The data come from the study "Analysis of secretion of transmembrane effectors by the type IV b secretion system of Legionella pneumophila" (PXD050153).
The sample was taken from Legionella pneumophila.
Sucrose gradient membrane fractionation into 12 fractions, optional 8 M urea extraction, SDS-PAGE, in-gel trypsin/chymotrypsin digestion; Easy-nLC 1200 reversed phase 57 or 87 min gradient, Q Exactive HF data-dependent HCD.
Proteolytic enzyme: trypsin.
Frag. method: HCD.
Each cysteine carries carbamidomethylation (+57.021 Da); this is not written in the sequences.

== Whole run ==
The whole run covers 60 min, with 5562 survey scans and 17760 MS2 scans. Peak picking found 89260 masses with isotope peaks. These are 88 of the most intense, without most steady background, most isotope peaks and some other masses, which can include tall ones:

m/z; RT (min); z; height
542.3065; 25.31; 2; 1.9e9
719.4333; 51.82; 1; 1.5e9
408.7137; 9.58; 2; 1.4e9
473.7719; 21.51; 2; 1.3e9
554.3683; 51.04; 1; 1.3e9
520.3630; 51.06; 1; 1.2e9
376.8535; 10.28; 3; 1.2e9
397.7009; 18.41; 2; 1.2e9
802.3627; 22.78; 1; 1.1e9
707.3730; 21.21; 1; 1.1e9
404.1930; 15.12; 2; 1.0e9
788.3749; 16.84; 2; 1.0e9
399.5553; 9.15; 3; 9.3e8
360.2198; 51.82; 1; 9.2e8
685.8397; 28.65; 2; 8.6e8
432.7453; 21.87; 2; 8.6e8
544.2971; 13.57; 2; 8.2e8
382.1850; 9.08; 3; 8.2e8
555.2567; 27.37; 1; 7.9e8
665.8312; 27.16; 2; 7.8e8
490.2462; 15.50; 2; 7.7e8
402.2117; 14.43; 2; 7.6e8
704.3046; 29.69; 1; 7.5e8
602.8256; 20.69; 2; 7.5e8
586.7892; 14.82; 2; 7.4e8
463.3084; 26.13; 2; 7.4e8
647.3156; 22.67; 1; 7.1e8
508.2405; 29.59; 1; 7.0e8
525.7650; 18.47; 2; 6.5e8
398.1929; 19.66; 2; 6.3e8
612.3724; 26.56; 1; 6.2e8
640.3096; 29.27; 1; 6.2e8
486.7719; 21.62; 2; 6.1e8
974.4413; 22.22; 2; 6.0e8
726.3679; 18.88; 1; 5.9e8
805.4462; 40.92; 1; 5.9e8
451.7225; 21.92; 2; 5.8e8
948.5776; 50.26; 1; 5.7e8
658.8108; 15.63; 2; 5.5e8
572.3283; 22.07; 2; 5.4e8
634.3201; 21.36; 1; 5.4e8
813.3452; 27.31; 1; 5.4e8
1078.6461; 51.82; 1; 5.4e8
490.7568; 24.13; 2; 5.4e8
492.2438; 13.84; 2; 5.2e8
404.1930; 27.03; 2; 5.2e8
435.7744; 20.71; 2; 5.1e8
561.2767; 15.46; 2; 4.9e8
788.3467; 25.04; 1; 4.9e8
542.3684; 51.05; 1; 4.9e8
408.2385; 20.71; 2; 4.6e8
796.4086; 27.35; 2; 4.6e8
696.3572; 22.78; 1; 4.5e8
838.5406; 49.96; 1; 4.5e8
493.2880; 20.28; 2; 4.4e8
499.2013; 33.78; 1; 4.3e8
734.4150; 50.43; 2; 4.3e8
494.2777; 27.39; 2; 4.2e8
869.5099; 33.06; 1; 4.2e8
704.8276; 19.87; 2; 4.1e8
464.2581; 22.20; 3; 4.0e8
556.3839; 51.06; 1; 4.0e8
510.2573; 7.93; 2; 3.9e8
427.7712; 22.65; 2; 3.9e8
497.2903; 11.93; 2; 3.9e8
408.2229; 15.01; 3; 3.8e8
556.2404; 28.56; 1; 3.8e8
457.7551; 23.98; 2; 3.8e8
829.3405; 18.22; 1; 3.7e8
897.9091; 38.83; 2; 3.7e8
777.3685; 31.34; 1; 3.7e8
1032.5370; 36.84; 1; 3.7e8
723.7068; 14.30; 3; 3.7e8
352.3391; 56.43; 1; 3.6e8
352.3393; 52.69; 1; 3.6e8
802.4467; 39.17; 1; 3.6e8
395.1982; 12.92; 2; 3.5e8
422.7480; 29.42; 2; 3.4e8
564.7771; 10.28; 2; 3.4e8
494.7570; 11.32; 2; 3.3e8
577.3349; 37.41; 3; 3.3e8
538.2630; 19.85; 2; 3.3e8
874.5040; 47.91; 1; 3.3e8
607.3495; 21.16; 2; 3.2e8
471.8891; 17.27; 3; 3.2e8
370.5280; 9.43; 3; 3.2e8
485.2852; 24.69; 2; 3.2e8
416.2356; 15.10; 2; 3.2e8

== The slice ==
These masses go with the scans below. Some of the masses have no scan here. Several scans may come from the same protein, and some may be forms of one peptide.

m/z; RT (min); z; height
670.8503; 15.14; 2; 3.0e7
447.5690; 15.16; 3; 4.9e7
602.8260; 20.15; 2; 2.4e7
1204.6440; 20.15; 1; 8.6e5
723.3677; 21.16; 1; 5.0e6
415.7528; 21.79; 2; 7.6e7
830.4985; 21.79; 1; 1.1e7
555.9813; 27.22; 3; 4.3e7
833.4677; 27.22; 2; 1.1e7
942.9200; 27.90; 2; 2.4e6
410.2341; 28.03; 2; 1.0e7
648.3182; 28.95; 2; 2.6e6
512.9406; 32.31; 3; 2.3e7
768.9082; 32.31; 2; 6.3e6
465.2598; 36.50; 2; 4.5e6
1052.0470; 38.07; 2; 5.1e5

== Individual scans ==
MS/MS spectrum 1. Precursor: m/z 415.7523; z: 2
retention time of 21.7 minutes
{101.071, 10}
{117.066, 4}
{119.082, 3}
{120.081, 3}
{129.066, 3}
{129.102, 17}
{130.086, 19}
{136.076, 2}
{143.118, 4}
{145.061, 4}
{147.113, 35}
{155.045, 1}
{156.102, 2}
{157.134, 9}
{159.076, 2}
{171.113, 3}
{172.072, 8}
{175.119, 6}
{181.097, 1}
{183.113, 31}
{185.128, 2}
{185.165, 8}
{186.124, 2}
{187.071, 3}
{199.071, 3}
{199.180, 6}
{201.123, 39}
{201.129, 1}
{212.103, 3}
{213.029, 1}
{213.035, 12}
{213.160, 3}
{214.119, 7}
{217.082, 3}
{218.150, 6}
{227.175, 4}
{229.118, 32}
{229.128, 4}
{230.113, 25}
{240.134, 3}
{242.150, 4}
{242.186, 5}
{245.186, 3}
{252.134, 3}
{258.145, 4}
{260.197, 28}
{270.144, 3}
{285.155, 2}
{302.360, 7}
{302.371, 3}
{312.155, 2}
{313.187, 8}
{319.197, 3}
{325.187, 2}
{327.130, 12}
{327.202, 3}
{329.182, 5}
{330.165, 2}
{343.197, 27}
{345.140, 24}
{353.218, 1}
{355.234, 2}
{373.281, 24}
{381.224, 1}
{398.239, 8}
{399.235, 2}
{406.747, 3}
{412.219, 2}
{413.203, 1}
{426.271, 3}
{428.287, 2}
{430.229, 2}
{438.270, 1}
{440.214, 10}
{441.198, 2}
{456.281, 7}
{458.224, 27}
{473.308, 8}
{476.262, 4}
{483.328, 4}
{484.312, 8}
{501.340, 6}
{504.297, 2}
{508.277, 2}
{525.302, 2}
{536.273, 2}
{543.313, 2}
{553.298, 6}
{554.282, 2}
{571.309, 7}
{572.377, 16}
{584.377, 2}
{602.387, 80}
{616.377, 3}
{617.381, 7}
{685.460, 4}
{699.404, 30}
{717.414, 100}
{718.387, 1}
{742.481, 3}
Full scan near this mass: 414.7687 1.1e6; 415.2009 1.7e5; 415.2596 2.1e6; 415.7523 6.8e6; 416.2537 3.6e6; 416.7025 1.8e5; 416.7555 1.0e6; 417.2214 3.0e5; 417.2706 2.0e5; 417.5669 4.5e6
Peptide matches:
1) LDTQLLK, probability 99%
Source protein: Uncharacterized protein in pal 5'region (P26880)
Labelled peaks:
* 101.071 = Imm-Q
* 129.102 = y1-H2O
* 130.086 = y1-NH3
* 147.113 = y1
* 199.071 = internal DT-H2O
* 199.180 = internal LL-CO
* 201.123 = a2
* 212.103 = internal TQ-H2O
* 217.082 = internal DT
* 227.175 = internal LL
* 229.118 = b2
* 230.113 = internal TQ
* 242.150 = internal QL
* 242.186 = y2-H2O
* 260.197 = y2
* 312.155 = b3-H2O
* 325.187 = internal TQL-H2O
* 327.130 = internal DTQ-H2O
* 330.165 = b3
* 343.197 = internal TQL
* 345.140 = internal DTQ
* 355.234 = internal QLL
* 373.281 = y3
* 406.747 = parent-H2O²⁺
* 430.229 = a4
* 440.214 = b4-H2O
* 441.198 = b4-NH3
* 456.281 = internal TQLL
* 458.224 = b4
* 483.328 = y4-H2O
* 484.312 = y4-NH3
* 501.340 = y4
* 543.313 = a5
* 553.298 = b5-H2O
* 554.282 = b5-NH3
* 571.309 = b5
* 584.377 = y5-H2O
* 602.387 = y5
* 699.404 = y6-H2O
* 717.414 = y6

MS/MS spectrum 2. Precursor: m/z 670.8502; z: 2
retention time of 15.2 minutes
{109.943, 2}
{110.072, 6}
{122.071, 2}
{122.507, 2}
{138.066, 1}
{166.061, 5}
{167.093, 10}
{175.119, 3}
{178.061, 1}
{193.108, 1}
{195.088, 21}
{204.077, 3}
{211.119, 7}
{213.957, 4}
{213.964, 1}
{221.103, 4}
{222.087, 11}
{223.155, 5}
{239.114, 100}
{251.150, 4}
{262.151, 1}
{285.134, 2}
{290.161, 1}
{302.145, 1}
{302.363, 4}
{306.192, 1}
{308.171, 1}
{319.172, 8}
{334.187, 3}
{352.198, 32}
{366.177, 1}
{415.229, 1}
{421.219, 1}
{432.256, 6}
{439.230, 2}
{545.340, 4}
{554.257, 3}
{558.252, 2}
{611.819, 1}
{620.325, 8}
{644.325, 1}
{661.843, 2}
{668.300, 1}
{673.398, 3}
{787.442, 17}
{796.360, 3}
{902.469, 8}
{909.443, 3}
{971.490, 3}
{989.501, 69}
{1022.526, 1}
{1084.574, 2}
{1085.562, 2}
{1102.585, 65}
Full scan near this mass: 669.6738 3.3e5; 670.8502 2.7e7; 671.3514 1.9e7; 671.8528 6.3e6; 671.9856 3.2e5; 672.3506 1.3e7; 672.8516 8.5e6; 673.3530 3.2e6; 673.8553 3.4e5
Peptide matches:
1) THISDNQIIGSR, probability 99%
Source protein: Uncharacterized protein in pal 5'region (P26880)
Labelled peaks:
* 110.072 = Imm-H
* 175.119 = y1
* 211.119 = a2
* 221.103 = b2-H2O
* 223.155 = internal HI-CO
* 239.114 = b2
* 251.150 = internal HI
* 262.151 = y2
* 302.145 = y3-NH3
* 319.172 = y3
* 334.187 = b3-H2O
* 352.198 = b3
* 415.229 = y4-NH3
* 421.219 = b4-H2O
* 432.256 = y4
* 439.230 = b4
* 545.340 = y5
* 554.257 = b5
* 620.325 = y11²⁺
* 661.843 = parent-H2O²⁺
* 668.300 = b6
* 673.398 = y6
* 787.442 = y7
* 796.360 = b7
* 902.469 = y8
* 909.443 = b8
* 971.490 = y9-H2O
* 989.501 = y9
* 1022.526 = b9
* 1084.574 = y10-H2O
* 1085.562 = y10-NH3
* 1102.585 = y10

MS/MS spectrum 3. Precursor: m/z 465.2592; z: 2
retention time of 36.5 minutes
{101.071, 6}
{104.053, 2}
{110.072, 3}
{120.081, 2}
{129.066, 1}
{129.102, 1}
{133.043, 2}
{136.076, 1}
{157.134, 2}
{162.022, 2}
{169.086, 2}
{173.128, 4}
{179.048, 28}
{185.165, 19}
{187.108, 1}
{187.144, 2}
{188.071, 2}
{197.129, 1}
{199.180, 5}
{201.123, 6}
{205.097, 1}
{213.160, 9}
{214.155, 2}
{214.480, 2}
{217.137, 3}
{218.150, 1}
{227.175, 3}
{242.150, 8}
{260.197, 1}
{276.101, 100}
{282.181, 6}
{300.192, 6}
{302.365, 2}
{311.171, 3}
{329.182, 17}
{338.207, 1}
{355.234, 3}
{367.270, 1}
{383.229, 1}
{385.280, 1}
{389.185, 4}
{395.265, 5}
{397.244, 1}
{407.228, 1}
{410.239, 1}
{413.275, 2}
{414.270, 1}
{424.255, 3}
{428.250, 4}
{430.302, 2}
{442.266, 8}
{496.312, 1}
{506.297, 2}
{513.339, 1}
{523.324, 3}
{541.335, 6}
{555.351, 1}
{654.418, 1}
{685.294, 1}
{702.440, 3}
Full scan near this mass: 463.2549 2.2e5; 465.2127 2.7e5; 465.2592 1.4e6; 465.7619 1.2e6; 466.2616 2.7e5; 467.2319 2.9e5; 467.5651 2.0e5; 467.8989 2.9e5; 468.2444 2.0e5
Peptide matches:
1) IVSLQIPC, probability 99%
Source protein: Uncharacterized protein in pal 5'region (P26880)
Labelled peaks:
* 101.071 = Imm-Q
* 133.043 = Imm-C(cam)
* 173.128 = internal SL-CO
* 179.048 = y1
* 185.165 = a2
* 187.108 = internal VS
* 201.123 = internal SL
* 213.160 = b2
* 214.155 = internal LQ-CO
* 242.150 = internal LQ
* 276.101 = y2
* 282.181 = b3-H2O
* 300.192 = b3
* 311.171 = internal SLQ-H2O
* 329.182 = internal SLQ
* 355.234 = internal LQI
* 385.280 = a4
* 389.185 = y3
* 395.265 = b4-H2O
* 413.275 = b4
* 428.250 = internal VSLQ
* 442.266 = internal SLQI
* 513.339 = a5
* 523.324 = b5-H2O
* 541.335 = b5
* 654.418 = b6

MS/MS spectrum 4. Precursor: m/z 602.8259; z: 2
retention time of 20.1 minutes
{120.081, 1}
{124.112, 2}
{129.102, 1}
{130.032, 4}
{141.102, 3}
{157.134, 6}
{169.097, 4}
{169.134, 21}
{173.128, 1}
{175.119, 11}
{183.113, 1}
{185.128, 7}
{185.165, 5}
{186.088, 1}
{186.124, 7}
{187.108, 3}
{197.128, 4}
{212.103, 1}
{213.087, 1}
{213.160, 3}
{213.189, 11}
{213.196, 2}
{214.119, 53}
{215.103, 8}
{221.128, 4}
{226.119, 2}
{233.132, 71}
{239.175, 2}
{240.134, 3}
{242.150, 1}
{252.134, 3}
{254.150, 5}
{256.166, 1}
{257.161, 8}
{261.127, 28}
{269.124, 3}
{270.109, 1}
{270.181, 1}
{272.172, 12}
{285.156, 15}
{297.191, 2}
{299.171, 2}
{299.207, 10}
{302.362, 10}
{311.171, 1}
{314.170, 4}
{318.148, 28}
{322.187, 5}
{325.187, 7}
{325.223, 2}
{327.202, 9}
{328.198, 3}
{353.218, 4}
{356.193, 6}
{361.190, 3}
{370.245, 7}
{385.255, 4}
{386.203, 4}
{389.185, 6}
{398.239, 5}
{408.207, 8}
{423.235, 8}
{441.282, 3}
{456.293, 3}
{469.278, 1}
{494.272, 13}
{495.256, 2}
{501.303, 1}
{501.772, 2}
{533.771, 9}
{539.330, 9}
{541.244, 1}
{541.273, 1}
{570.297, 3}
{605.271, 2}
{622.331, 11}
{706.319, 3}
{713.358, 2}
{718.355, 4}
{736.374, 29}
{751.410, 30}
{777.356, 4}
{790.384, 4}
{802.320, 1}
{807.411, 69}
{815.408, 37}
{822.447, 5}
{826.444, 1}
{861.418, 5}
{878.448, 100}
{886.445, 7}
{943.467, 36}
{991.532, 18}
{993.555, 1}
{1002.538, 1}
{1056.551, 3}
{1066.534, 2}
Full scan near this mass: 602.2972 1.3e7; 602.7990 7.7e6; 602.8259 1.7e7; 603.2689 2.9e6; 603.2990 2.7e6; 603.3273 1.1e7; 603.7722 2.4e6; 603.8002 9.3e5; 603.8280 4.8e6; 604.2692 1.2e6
Peptide matches:
1) GGVIAANQATFR, probability 99%
Source protein: Uncharacterized protein in pal 5'region (P26880)
Labelled peaks:
* 120.081 = Imm-F
* 175.119 = y1
* 186.124 = a3
* 214.119 = b3
* 256.166 = internal IAA
* 270.181 = internal GVI
* 299.207 = a4
* 322.187 = y2
* 327.202 = b4
* 370.245 = a5
* 398.239 = b5
* 423.235 = y3
* 441.282 = a6
* 469.278 = b6
* 494.272 = y4
* 622.331 = y5
* 736.374 = y6
* 790.384 = y7-NH3
* 807.411 = y7
* 861.418 = y8-NH3
* 878.448 = y8
* 991.532 = y9

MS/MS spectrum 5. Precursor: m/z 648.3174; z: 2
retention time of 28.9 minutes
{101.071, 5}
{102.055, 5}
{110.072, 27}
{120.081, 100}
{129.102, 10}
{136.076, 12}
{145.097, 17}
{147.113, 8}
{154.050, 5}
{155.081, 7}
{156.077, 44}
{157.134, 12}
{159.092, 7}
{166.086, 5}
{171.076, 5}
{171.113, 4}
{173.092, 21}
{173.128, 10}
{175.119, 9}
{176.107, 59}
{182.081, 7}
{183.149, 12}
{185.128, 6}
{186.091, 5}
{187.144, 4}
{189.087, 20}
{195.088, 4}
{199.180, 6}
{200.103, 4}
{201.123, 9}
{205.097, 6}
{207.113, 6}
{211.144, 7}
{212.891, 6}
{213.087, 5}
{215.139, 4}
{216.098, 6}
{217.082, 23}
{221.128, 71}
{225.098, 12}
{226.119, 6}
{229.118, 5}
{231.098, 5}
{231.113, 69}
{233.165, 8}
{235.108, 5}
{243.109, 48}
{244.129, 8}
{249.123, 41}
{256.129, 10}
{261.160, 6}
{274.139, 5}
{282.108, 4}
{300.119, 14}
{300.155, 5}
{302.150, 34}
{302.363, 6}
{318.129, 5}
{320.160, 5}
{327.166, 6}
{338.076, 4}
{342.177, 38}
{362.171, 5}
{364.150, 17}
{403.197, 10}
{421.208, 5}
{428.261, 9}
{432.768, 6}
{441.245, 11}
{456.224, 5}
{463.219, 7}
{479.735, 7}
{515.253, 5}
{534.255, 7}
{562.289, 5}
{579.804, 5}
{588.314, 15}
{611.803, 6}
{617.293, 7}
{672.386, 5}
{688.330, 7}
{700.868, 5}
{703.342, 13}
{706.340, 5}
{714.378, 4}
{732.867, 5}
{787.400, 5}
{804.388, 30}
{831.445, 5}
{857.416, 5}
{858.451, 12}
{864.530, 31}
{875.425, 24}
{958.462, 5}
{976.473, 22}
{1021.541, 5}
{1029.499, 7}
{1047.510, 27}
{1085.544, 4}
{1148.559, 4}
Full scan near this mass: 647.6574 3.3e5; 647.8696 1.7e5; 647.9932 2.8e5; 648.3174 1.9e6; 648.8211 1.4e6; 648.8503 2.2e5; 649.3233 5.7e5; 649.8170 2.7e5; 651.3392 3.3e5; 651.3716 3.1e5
Peptide matches:
1) FTATATDFVVSH, probability 99%
Source protein: Uncharacterized protein in pal 5'region (P26880)
Labelled peaks:
* 110.072 = Imm-H
* 120.081 = Imm-F
* 145.097 = internal TA-CO
* 155.081 = internal TA-H2O
* 156.077 = y1
* 173.092 = internal TA
* 189.087 = internal TD-CO
* 217.082 = internal TD
* 221.128 = a2
* 225.098 = y2-H2O
* 226.119 = internal ATA-H2O
* 231.113 = b2-H2O
* 243.109 = y2
* 244.129 = internal ATA
* 249.123 = b2
* 256.129 = internal TAT-H2O
* 274.139 = internal TAT
* 302.150 = b3-H2O
* 320.160 = b3
* 342.177 = y3
* 362.171 = internal DFV
* 364.150 = internal TDF
* 403.197 = b4-H2O
* 421.208 = b4
* 441.245 = y4
* 463.219 = internal TDFV
* 479.735 = y9-H2O²⁺
* 515.253 = y10-H2O²⁺
* 588.314 = y5
* 703.342 = y6
* 804.388 = y7
* 857.416 = y8-H2O
* 875.425 = y8
* 958.462 = y9-H2O
* 976.473 = y9
* 1029.499 = y10-H2O
* 1047.510 = y10
* 1148.559 = y11

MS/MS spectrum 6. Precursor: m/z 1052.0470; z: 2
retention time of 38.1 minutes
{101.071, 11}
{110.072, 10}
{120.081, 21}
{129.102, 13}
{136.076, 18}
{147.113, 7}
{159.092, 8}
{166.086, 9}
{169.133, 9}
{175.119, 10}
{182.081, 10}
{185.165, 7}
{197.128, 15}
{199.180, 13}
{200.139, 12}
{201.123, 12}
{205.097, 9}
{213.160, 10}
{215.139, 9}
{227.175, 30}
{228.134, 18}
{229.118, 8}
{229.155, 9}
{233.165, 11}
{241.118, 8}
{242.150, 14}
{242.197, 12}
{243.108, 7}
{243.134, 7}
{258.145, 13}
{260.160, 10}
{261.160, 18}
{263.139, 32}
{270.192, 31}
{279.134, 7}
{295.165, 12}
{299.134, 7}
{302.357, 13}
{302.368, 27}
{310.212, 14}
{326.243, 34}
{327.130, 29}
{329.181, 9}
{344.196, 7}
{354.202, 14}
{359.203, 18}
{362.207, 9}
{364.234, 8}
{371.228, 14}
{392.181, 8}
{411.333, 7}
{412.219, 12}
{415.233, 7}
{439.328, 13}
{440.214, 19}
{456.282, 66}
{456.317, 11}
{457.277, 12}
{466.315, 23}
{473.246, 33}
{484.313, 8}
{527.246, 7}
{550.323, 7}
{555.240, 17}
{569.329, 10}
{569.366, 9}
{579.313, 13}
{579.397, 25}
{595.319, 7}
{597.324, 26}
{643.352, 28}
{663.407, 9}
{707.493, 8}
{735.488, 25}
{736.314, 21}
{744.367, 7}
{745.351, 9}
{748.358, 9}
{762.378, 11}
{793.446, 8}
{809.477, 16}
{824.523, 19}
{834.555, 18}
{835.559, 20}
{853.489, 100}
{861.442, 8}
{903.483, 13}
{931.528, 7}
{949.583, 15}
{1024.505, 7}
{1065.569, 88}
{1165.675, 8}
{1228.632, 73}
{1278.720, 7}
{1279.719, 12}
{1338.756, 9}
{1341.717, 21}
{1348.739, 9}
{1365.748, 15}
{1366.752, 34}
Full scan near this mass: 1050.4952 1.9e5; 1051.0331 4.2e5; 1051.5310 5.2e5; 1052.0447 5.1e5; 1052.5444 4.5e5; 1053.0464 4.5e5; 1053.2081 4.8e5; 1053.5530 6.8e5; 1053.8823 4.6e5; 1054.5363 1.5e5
Peptide matches:
1) IFTASNQIYPDPIGINPSR, probability 99%
Source protein: Multifunctional virulence effector protein DrrA (drrA, Q29ST3)
Labelled peaks:
* 101.071 = Imm-Q
* 120.081 = Imm-F
* 136.076 = Imm-Y
* 175.119 = y1
* 233.165 = a2
* 261.160 = b2
* 299.134 = internal NPS
* 344.196 = b3-H2O
* 359.203 = y3
* 362.207 = b3
* 412.219 = internal INPS
* 415.233 = b4-H2O
* 473.246 = y4
* 643.352 = y6
* 744.367 = b7-H2O
* 745.351 = b7-NH3
* 762.378 = b7
* 853.489 = y8
* 1065.569 = y10
* 1228.632 = y11
* 1341.717 = y12

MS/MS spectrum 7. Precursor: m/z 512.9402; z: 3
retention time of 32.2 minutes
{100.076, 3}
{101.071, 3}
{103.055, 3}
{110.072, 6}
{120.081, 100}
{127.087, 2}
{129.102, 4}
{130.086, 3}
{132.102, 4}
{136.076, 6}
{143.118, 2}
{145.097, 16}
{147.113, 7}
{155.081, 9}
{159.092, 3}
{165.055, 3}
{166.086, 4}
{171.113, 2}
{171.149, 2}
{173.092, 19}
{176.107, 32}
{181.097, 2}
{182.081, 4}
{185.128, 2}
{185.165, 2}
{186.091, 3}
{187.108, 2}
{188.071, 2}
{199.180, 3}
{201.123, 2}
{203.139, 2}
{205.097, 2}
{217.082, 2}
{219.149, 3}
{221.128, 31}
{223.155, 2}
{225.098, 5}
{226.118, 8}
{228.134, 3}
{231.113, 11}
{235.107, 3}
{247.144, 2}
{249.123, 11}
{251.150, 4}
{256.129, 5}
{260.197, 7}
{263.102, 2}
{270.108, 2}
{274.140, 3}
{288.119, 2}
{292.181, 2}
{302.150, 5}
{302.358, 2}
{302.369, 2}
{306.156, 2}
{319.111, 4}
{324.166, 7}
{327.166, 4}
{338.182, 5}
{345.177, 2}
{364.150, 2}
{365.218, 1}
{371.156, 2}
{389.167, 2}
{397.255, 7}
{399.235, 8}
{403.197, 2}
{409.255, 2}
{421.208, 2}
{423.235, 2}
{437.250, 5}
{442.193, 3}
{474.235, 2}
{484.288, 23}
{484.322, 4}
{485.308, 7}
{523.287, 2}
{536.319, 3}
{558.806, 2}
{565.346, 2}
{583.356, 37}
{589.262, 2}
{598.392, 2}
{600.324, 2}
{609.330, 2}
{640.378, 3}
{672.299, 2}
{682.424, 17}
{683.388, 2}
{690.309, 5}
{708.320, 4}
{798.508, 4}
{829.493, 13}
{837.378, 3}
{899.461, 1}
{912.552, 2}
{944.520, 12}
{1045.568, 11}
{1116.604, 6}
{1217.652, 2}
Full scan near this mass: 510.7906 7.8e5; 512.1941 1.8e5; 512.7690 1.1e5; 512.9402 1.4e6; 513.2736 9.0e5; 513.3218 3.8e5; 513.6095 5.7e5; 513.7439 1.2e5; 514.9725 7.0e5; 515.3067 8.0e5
Compared with scan 5, this peptide measures about 241.18 Da heavier. Shared peaks include that scan's b2 and b4. Shifted by that mass: that scan's y1 to 397.255 (y3 here), y2 to 484.288 (y4 here), y3 to 583.356 (y5 here), y4 to 682.424 (y6 here), y5 to 829.493 (y7 here).
Peptide matches:
1) FTATATDFVVSHIK, probability 99%
Source protein: Uncharacterized protein in pal 5'region (P26880)
Labelled peaks:
* 110.072 = Imm-H
* 120.081 = Imm-F
* 129.102 = y1-H2O
* 130.086 = y1-NH3
* 145.097 = internal TA-CO
* 147.113 = y1
* 155.081 = internal TA-H2O
* 173.092 = internal TA
* 187.108 = internal VS
* 217.082 = internal TD
* 219.149 = internal FV-CO
* 221.128 = a2
* 223.155 = internal HI-CO
* 225.098 = internal SH
* 231.113 = b2-H2O
* 235.107 = internal DF-CO
* 247.144 = internal FV
* 249.123 = b2
* 251.150 = internal HI
* 256.129 = internal TAT-H2O
* 260.197 = y2
* 263.102 = internal DF
* 270.108 = internal ATD-H2O
* 274.140 = internal TAT
* 288.119 = internal ATD
* 292.181 = y5²⁺
* 302.150 = b3-H2O
* 306.156 = internal VSH-H2O
* 324.166 = internal VSH
* 338.182 = internal SHI
* 345.177 = internal TATA
* 364.150 = internal TDF
* 389.167 = internal TATD
* 397.255 = y3
* 403.197 = b4-H2O
* 421.208 = b4
* 423.235 = internal VVSH
* 437.250 = internal VSHI
* 474.235 = b5-H2O
* 484.288 = y4
* 523.287 = y9²⁺
* 558.806 = y10²⁺
* 565.346 = y5-H2O
* 583.356 = y5
* 600.324 = y11-H2O²⁺
* 609.330 = y11²⁺
* 682.424 = y6
* 690.309 = b7-H2O
* 708.320 = b7
* 829.493 = y7
* 837.378 = b8-H2O
* 944.520 = y8
* 1045.568 = y9
* 1116.604 = y10
* 1217.652 = y11
Probably mixed in: INSLIPQLK/2 at m/z 513.32, with b2 228.134, y4 485.308, y5 598.392, y7 798.508, y8 912.552

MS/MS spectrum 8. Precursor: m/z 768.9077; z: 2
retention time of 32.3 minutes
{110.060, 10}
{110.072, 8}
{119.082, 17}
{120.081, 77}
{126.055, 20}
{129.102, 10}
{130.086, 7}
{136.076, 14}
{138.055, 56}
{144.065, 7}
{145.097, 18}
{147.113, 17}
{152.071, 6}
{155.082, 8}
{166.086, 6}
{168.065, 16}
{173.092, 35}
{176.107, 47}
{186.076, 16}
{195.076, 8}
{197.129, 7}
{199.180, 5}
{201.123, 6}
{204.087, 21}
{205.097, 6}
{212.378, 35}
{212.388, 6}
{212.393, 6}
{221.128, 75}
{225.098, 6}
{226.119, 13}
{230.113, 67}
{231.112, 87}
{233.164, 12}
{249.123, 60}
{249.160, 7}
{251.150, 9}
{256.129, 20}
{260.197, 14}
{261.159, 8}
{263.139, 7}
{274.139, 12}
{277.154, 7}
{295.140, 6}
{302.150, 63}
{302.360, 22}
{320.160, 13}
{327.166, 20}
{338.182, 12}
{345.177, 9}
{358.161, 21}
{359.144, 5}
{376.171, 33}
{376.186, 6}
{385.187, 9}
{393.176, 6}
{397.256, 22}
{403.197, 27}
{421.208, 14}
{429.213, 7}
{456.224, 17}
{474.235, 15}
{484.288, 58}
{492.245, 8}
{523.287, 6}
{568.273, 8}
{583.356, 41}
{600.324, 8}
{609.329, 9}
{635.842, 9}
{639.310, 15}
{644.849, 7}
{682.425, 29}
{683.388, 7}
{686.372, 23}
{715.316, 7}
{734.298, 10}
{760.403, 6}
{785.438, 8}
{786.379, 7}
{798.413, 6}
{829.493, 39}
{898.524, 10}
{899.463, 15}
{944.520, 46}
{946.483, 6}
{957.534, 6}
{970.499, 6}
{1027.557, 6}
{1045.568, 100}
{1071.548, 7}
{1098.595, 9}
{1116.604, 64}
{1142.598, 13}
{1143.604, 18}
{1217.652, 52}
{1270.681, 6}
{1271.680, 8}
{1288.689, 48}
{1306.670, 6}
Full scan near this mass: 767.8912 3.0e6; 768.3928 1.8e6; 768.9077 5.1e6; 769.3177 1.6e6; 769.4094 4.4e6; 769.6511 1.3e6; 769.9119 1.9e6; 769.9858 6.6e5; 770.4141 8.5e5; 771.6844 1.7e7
Same neutral mass as scan 7, at another charge and at about the same time. The peaks in common include scan 7's y6, y7, y8, y9, y9²⁺, y10, y11 and y11²⁺.
Peptide matches:
1) FTATATDFVVSHIK, probability 99%
Source protein: Uncharacterized protein in pal 5'region (P26880)
Labelled peaks:
* 110.072 = Imm-H
* 120.081 = Imm-F
* 129.102 = y1-H2O
* 130.086 = y1-NH3
* 145.097 = internal TA-CO
* 147.113 = y1
* 155.082 = internal TA-H2O
* 173.092 = internal TA
* 221.128 = a2
* 225.098 = internal SH
* 231.112 = b2-H2O
* 249.123 = b2
* 251.150 = internal HI
* 256.129 = internal TAT-H2O
* 260.197 = y2
* 274.139 = internal TAT
* 302.150 = b3-H2O
* 320.160 = b3
* 338.182 = internal SHI
* 345.177 = internal TATA
* 397.256 = y3
* 403.197 = b4-H2O
* 421.208 = b4
* 474.235 = b5-H2O
* 484.288 = y4
* 492.245 = b5
* 523.287 = y9²⁺
* 583.356 = y5
* 600.324 = y11-H2O²⁺
* 609.329 = y11²⁺
* 635.842 = y12-H2O²⁺
* 639.310 = b12²⁺
* 644.849 = y12²⁺
* 682.425 = y6
* 686.372 = y13-H2O²⁺
* 829.493 = y7
* 944.520 = y8
* 1027.557 = y9-H2O
* 1045.568 = y9
* 1098.595 = y10-H2O
* 1116.604 = y10
* 1217.652 = y11
* 1270.681 = y12-H2O
* 1271.680 = y12-H2O iso1
* 1288.689 = y12

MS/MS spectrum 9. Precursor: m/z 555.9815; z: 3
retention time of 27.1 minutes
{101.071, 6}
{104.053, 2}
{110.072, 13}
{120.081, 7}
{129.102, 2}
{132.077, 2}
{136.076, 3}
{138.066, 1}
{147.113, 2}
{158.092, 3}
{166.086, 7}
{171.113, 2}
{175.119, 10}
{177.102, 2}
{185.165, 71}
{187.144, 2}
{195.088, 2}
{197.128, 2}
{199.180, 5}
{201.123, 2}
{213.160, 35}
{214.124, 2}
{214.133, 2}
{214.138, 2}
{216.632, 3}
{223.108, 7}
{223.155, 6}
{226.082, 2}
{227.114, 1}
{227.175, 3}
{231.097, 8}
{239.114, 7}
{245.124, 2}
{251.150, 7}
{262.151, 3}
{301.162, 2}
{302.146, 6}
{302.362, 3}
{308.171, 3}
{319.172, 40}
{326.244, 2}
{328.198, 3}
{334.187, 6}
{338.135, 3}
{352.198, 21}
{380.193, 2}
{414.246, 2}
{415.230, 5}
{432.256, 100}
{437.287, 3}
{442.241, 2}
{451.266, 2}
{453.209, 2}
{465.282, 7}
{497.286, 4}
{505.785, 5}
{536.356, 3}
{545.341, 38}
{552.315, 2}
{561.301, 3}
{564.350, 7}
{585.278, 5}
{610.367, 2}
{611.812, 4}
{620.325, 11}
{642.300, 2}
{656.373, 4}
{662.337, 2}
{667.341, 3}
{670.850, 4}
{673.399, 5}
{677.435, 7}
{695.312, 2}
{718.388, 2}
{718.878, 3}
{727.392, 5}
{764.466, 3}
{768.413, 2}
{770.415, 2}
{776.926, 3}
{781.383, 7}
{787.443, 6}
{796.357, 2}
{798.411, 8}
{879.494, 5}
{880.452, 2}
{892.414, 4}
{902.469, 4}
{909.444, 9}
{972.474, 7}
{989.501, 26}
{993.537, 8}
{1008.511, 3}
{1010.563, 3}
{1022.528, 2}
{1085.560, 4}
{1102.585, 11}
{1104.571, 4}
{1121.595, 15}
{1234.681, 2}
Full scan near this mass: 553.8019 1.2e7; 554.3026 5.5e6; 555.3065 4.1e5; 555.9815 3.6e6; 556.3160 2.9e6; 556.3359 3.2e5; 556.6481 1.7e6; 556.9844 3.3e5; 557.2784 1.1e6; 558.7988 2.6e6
Relative to scan 2, this peptide measures about 325.24 Da heavier. Shared peaks include scan 2's y4, y5, y6, y7, y8, y9, y10 and y11²⁺. Moved by the same mass: that scan's b2 to 564.350 (b5 here), b3 to 677.435 (b6 here), b4 to 764.466 (b7 here), b5 to 879.494 (b8 here), b6 to 993.537 (b9 here).
Peptide matches:
1) IVLTHISDNQIIGSR, probability 99%
Source protein: Uncharacterized protein in pal 5'region (P26880)
Labelled peaks:
* 101.071 = Imm-Q
* 110.072 = Imm-H
* 158.092 = y1-NH3
* 171.113 = internal IG
* 175.119 = y1
* 185.165 = a2
* 199.180 = internal II-CO
* 201.123 = internal IS
* 213.160 = b2
* 216.632 = y4²⁺
* 223.155 = internal HI-CO
* 227.175 = internal II
* 239.114 = internal TH
* 245.124 = y2-NH3
* 251.150 = internal HI
* 262.151 = y2
* 301.162 = y3-H2O
* 302.146 = y3-NH3
* 319.172 = y3
* 326.244 = b3
* 328.198 = y6-H2O²⁺
* 334.187 = internal LTH-H2O
* 352.198 = internal LTH
* 414.246 = y4-H2O
* 415.230 = y4-NH3
* 432.256 = y4
* 451.266 = internal VLTH
* 453.209 = internal HISD
* 465.282 = internal LTHI
* 536.356 = a5
* 545.341 = y5
* 561.301 = b10²⁺
* 564.350 = b5
* 611.812 = y11-NH3²⁺
* 620.325 = y11²⁺
* 656.373 = y6-NH3
* 662.337 = y12-NH3²⁺
* 670.850 = y12²⁺
* 673.399 = y6
* 677.435 = b6
* 718.388 = y13-H2O²⁺
* 718.878 = y13-NH3²⁺
* 727.392 = y13²⁺
* 764.466 = b7
* 768.413 = y14-NH3²⁺
* 770.415 = y7-NH3
* 776.926 = y14²⁺
* 787.443 = y7
* 879.494 = b8
* 902.469 = y8
* 972.474 = y9-NH3
* 989.501 = y9
* 993.537 = b9
* 1085.560 = y10-NH3
* 1102.585 = y10
* 1104.571 = b10-NH3
* 1121.595 = b10
* 1234.681 = b11

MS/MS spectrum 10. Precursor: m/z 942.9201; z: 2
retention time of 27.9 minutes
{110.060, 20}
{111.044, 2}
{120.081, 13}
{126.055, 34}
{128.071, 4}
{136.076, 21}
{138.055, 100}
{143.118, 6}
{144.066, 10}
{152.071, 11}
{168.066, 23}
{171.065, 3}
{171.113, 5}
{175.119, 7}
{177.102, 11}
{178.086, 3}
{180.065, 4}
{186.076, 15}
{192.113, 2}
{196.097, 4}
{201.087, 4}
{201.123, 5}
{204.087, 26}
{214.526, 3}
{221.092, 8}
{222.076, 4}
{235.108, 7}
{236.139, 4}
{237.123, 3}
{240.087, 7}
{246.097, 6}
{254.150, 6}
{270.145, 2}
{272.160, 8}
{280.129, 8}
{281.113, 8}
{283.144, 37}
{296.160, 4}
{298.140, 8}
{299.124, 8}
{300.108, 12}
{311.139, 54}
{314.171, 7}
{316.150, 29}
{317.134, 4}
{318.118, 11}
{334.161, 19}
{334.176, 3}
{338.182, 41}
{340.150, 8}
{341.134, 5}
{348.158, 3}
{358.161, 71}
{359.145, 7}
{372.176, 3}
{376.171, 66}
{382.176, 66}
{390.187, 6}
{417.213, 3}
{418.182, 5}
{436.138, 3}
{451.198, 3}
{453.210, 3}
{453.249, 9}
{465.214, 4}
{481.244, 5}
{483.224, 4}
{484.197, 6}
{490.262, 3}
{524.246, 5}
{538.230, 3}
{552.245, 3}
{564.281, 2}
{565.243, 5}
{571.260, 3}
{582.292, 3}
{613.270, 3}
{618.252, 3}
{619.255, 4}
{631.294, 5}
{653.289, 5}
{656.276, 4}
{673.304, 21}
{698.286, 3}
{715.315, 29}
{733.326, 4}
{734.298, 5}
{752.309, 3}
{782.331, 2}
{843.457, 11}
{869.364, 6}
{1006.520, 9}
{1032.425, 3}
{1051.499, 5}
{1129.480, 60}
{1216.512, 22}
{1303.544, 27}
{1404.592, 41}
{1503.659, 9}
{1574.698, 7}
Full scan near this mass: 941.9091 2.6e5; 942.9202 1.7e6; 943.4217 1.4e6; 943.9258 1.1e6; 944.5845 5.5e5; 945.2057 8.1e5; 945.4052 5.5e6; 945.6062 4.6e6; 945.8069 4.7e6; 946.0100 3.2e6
Peptide matches:
1) FYAVTSSPYSEEADYR, probability 99%
Source protein: Uncharacterized protein in pal 5'region (P26880)
Labelled peaks:
* 120.081 = Imm-F
* 136.076 = Imm-Y
* 175.119 = y1
* 254.150 = internal AVT-H2O
* 272.160 = internal AVT
* 283.144 = a2
* 311.139 = b2
* 334.176 = internal YAV
* 338.182 = y2
* 348.158 = internal SPY
* 382.176 = b3
* 453.210 = y3
* 453.249 = a4
* 481.244 = b4
* 524.246 = y4
* 564.281 = b5-H2O
* 565.243 = y9²⁺
* 582.292 = b5
* 653.289 = y5
* 782.331 = y6
* 869.364 = y7
* 1032.425 = y8
* 1129.480 = y9
* 1216.512 = y10
* 1303.544 = y11
* 1404.592 = y12
* 1503.659 = y13
* 1574.698 = y14

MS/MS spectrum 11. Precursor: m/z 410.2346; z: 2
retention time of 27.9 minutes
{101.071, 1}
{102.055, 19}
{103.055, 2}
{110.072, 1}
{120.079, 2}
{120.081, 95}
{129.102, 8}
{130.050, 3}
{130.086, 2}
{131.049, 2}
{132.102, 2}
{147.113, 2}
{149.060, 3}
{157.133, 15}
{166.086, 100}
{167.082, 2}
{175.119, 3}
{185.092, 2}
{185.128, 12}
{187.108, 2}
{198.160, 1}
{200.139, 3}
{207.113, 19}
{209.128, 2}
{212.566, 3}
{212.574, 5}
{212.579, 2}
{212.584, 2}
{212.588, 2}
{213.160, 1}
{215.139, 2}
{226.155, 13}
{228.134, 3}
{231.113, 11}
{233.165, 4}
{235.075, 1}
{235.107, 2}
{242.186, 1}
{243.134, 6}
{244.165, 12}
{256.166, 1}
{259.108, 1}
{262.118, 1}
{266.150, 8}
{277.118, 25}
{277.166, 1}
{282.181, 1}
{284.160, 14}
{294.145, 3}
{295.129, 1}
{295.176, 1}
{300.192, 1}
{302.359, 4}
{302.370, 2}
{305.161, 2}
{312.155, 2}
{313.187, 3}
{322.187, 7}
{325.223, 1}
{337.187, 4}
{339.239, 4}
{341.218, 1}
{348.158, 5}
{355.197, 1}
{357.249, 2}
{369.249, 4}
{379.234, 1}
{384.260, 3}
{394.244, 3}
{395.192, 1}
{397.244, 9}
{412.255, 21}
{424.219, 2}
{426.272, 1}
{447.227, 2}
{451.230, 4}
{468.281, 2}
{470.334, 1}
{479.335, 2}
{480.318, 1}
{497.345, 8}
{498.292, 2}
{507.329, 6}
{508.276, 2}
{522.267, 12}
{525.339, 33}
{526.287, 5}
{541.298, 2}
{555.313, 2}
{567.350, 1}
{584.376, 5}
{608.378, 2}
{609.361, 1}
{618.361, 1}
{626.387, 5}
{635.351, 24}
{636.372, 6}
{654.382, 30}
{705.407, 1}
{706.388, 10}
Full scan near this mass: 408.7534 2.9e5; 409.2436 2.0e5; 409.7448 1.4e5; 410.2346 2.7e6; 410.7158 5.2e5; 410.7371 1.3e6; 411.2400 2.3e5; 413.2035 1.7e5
Peptide matches:
1) KPSVLEF, probability 95%
Source protein: Uncharacterized protein in pal 5'region (P26880)
Labelled peaks:
* 102.055 = Imm-E
* 120.081 = Imm-F
* 166.086 = y1
* 167.082 = internal PS-H2O
* 185.092 = internal PS
* 187.108 = internal SV
* 198.160 = a2
* 209.128 = b2-NH3
* 213.160 = internal VL
* 215.139 = internal LE-CO
* 226.155 = b2
* 243.134 = internal LE
* 266.150 = internal PSV-H2O
* 277.118 = y2-H2O
* 282.181 = internal SVL-H2O
* 284.160 = internal PSV
* 295.129 = y2
* 295.176 = b3-H2O
* 300.192 = internal SVL
* 313.187 = b3
* 384.260 = a4
* 394.244 = b4-H2O
* 397.244 = internal PSVL
* 412.255 = b4
* 497.345 = a5
* 507.329 = b5-H2O
* 525.339 = b5
* 526.287 = internal PSVLE
* 626.387 = a6
* 636.372 = b6-H2O
* 654.382 = b6

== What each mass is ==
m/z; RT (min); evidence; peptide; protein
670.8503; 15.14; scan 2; THISDNQIIGSR; Uncharacterized protein in pal 5'region (P26880)
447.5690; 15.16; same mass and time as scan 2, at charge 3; THISDNQIIGSR; Uncharacterized protein in pal 5'region (P26880)
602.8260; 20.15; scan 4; GGVIAANQATFR; Uncharacterized protein in pal 5'region (P26880)
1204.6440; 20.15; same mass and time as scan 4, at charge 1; GGVIAANQATFR; Uncharacterized protein in pal 5'region (P26880)
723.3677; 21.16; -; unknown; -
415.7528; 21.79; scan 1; LDTQLLK; Uncharacterized protein in pal 5'region (P26880)
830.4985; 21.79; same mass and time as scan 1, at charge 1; LDTQLLK; Uncharacterized protein in pal 5'region (P26880)
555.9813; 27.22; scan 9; IVLTHISDNQIIGSR; Uncharacterized protein in pal 5'region (P26880)
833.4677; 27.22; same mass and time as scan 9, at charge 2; IVLTHISDNQIIGSR; Uncharacterized protein in pal 5'region (P26880)
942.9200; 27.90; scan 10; FYAVTSSPYSEEADYR; Uncharacterized protein in pal 5'region (P26880)
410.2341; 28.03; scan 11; KPSVLEF; Uncharacterized protein in pal 5'region (P26880)
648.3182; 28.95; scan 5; FTATATDFVVSH; Uncharacterized protein in pal 5'region (P26880)
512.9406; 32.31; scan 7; FTATATDFVVSHIK; Uncharacterized protein in pal 5'region (P26880)
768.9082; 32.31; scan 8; FTATATDFVVSHIK; Uncharacterized protein in pal 5'region (P26880)
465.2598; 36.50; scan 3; IVSLQIPC; Uncharacterized protein in pal 5'region (P26880)
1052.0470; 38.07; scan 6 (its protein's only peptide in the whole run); IFTASNQIYPDPIGINPSR; drrA (rests on one peptide)

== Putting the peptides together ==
- Scans 1, 2, 3, 4, 5, 7, 8, 9, 10 and 11: 9 peptides of Uncharacterized protein in pal 5'region (P26880). These scans cover residues 7-29, 37-43, 47-69 and 76-101 of its 103 residues.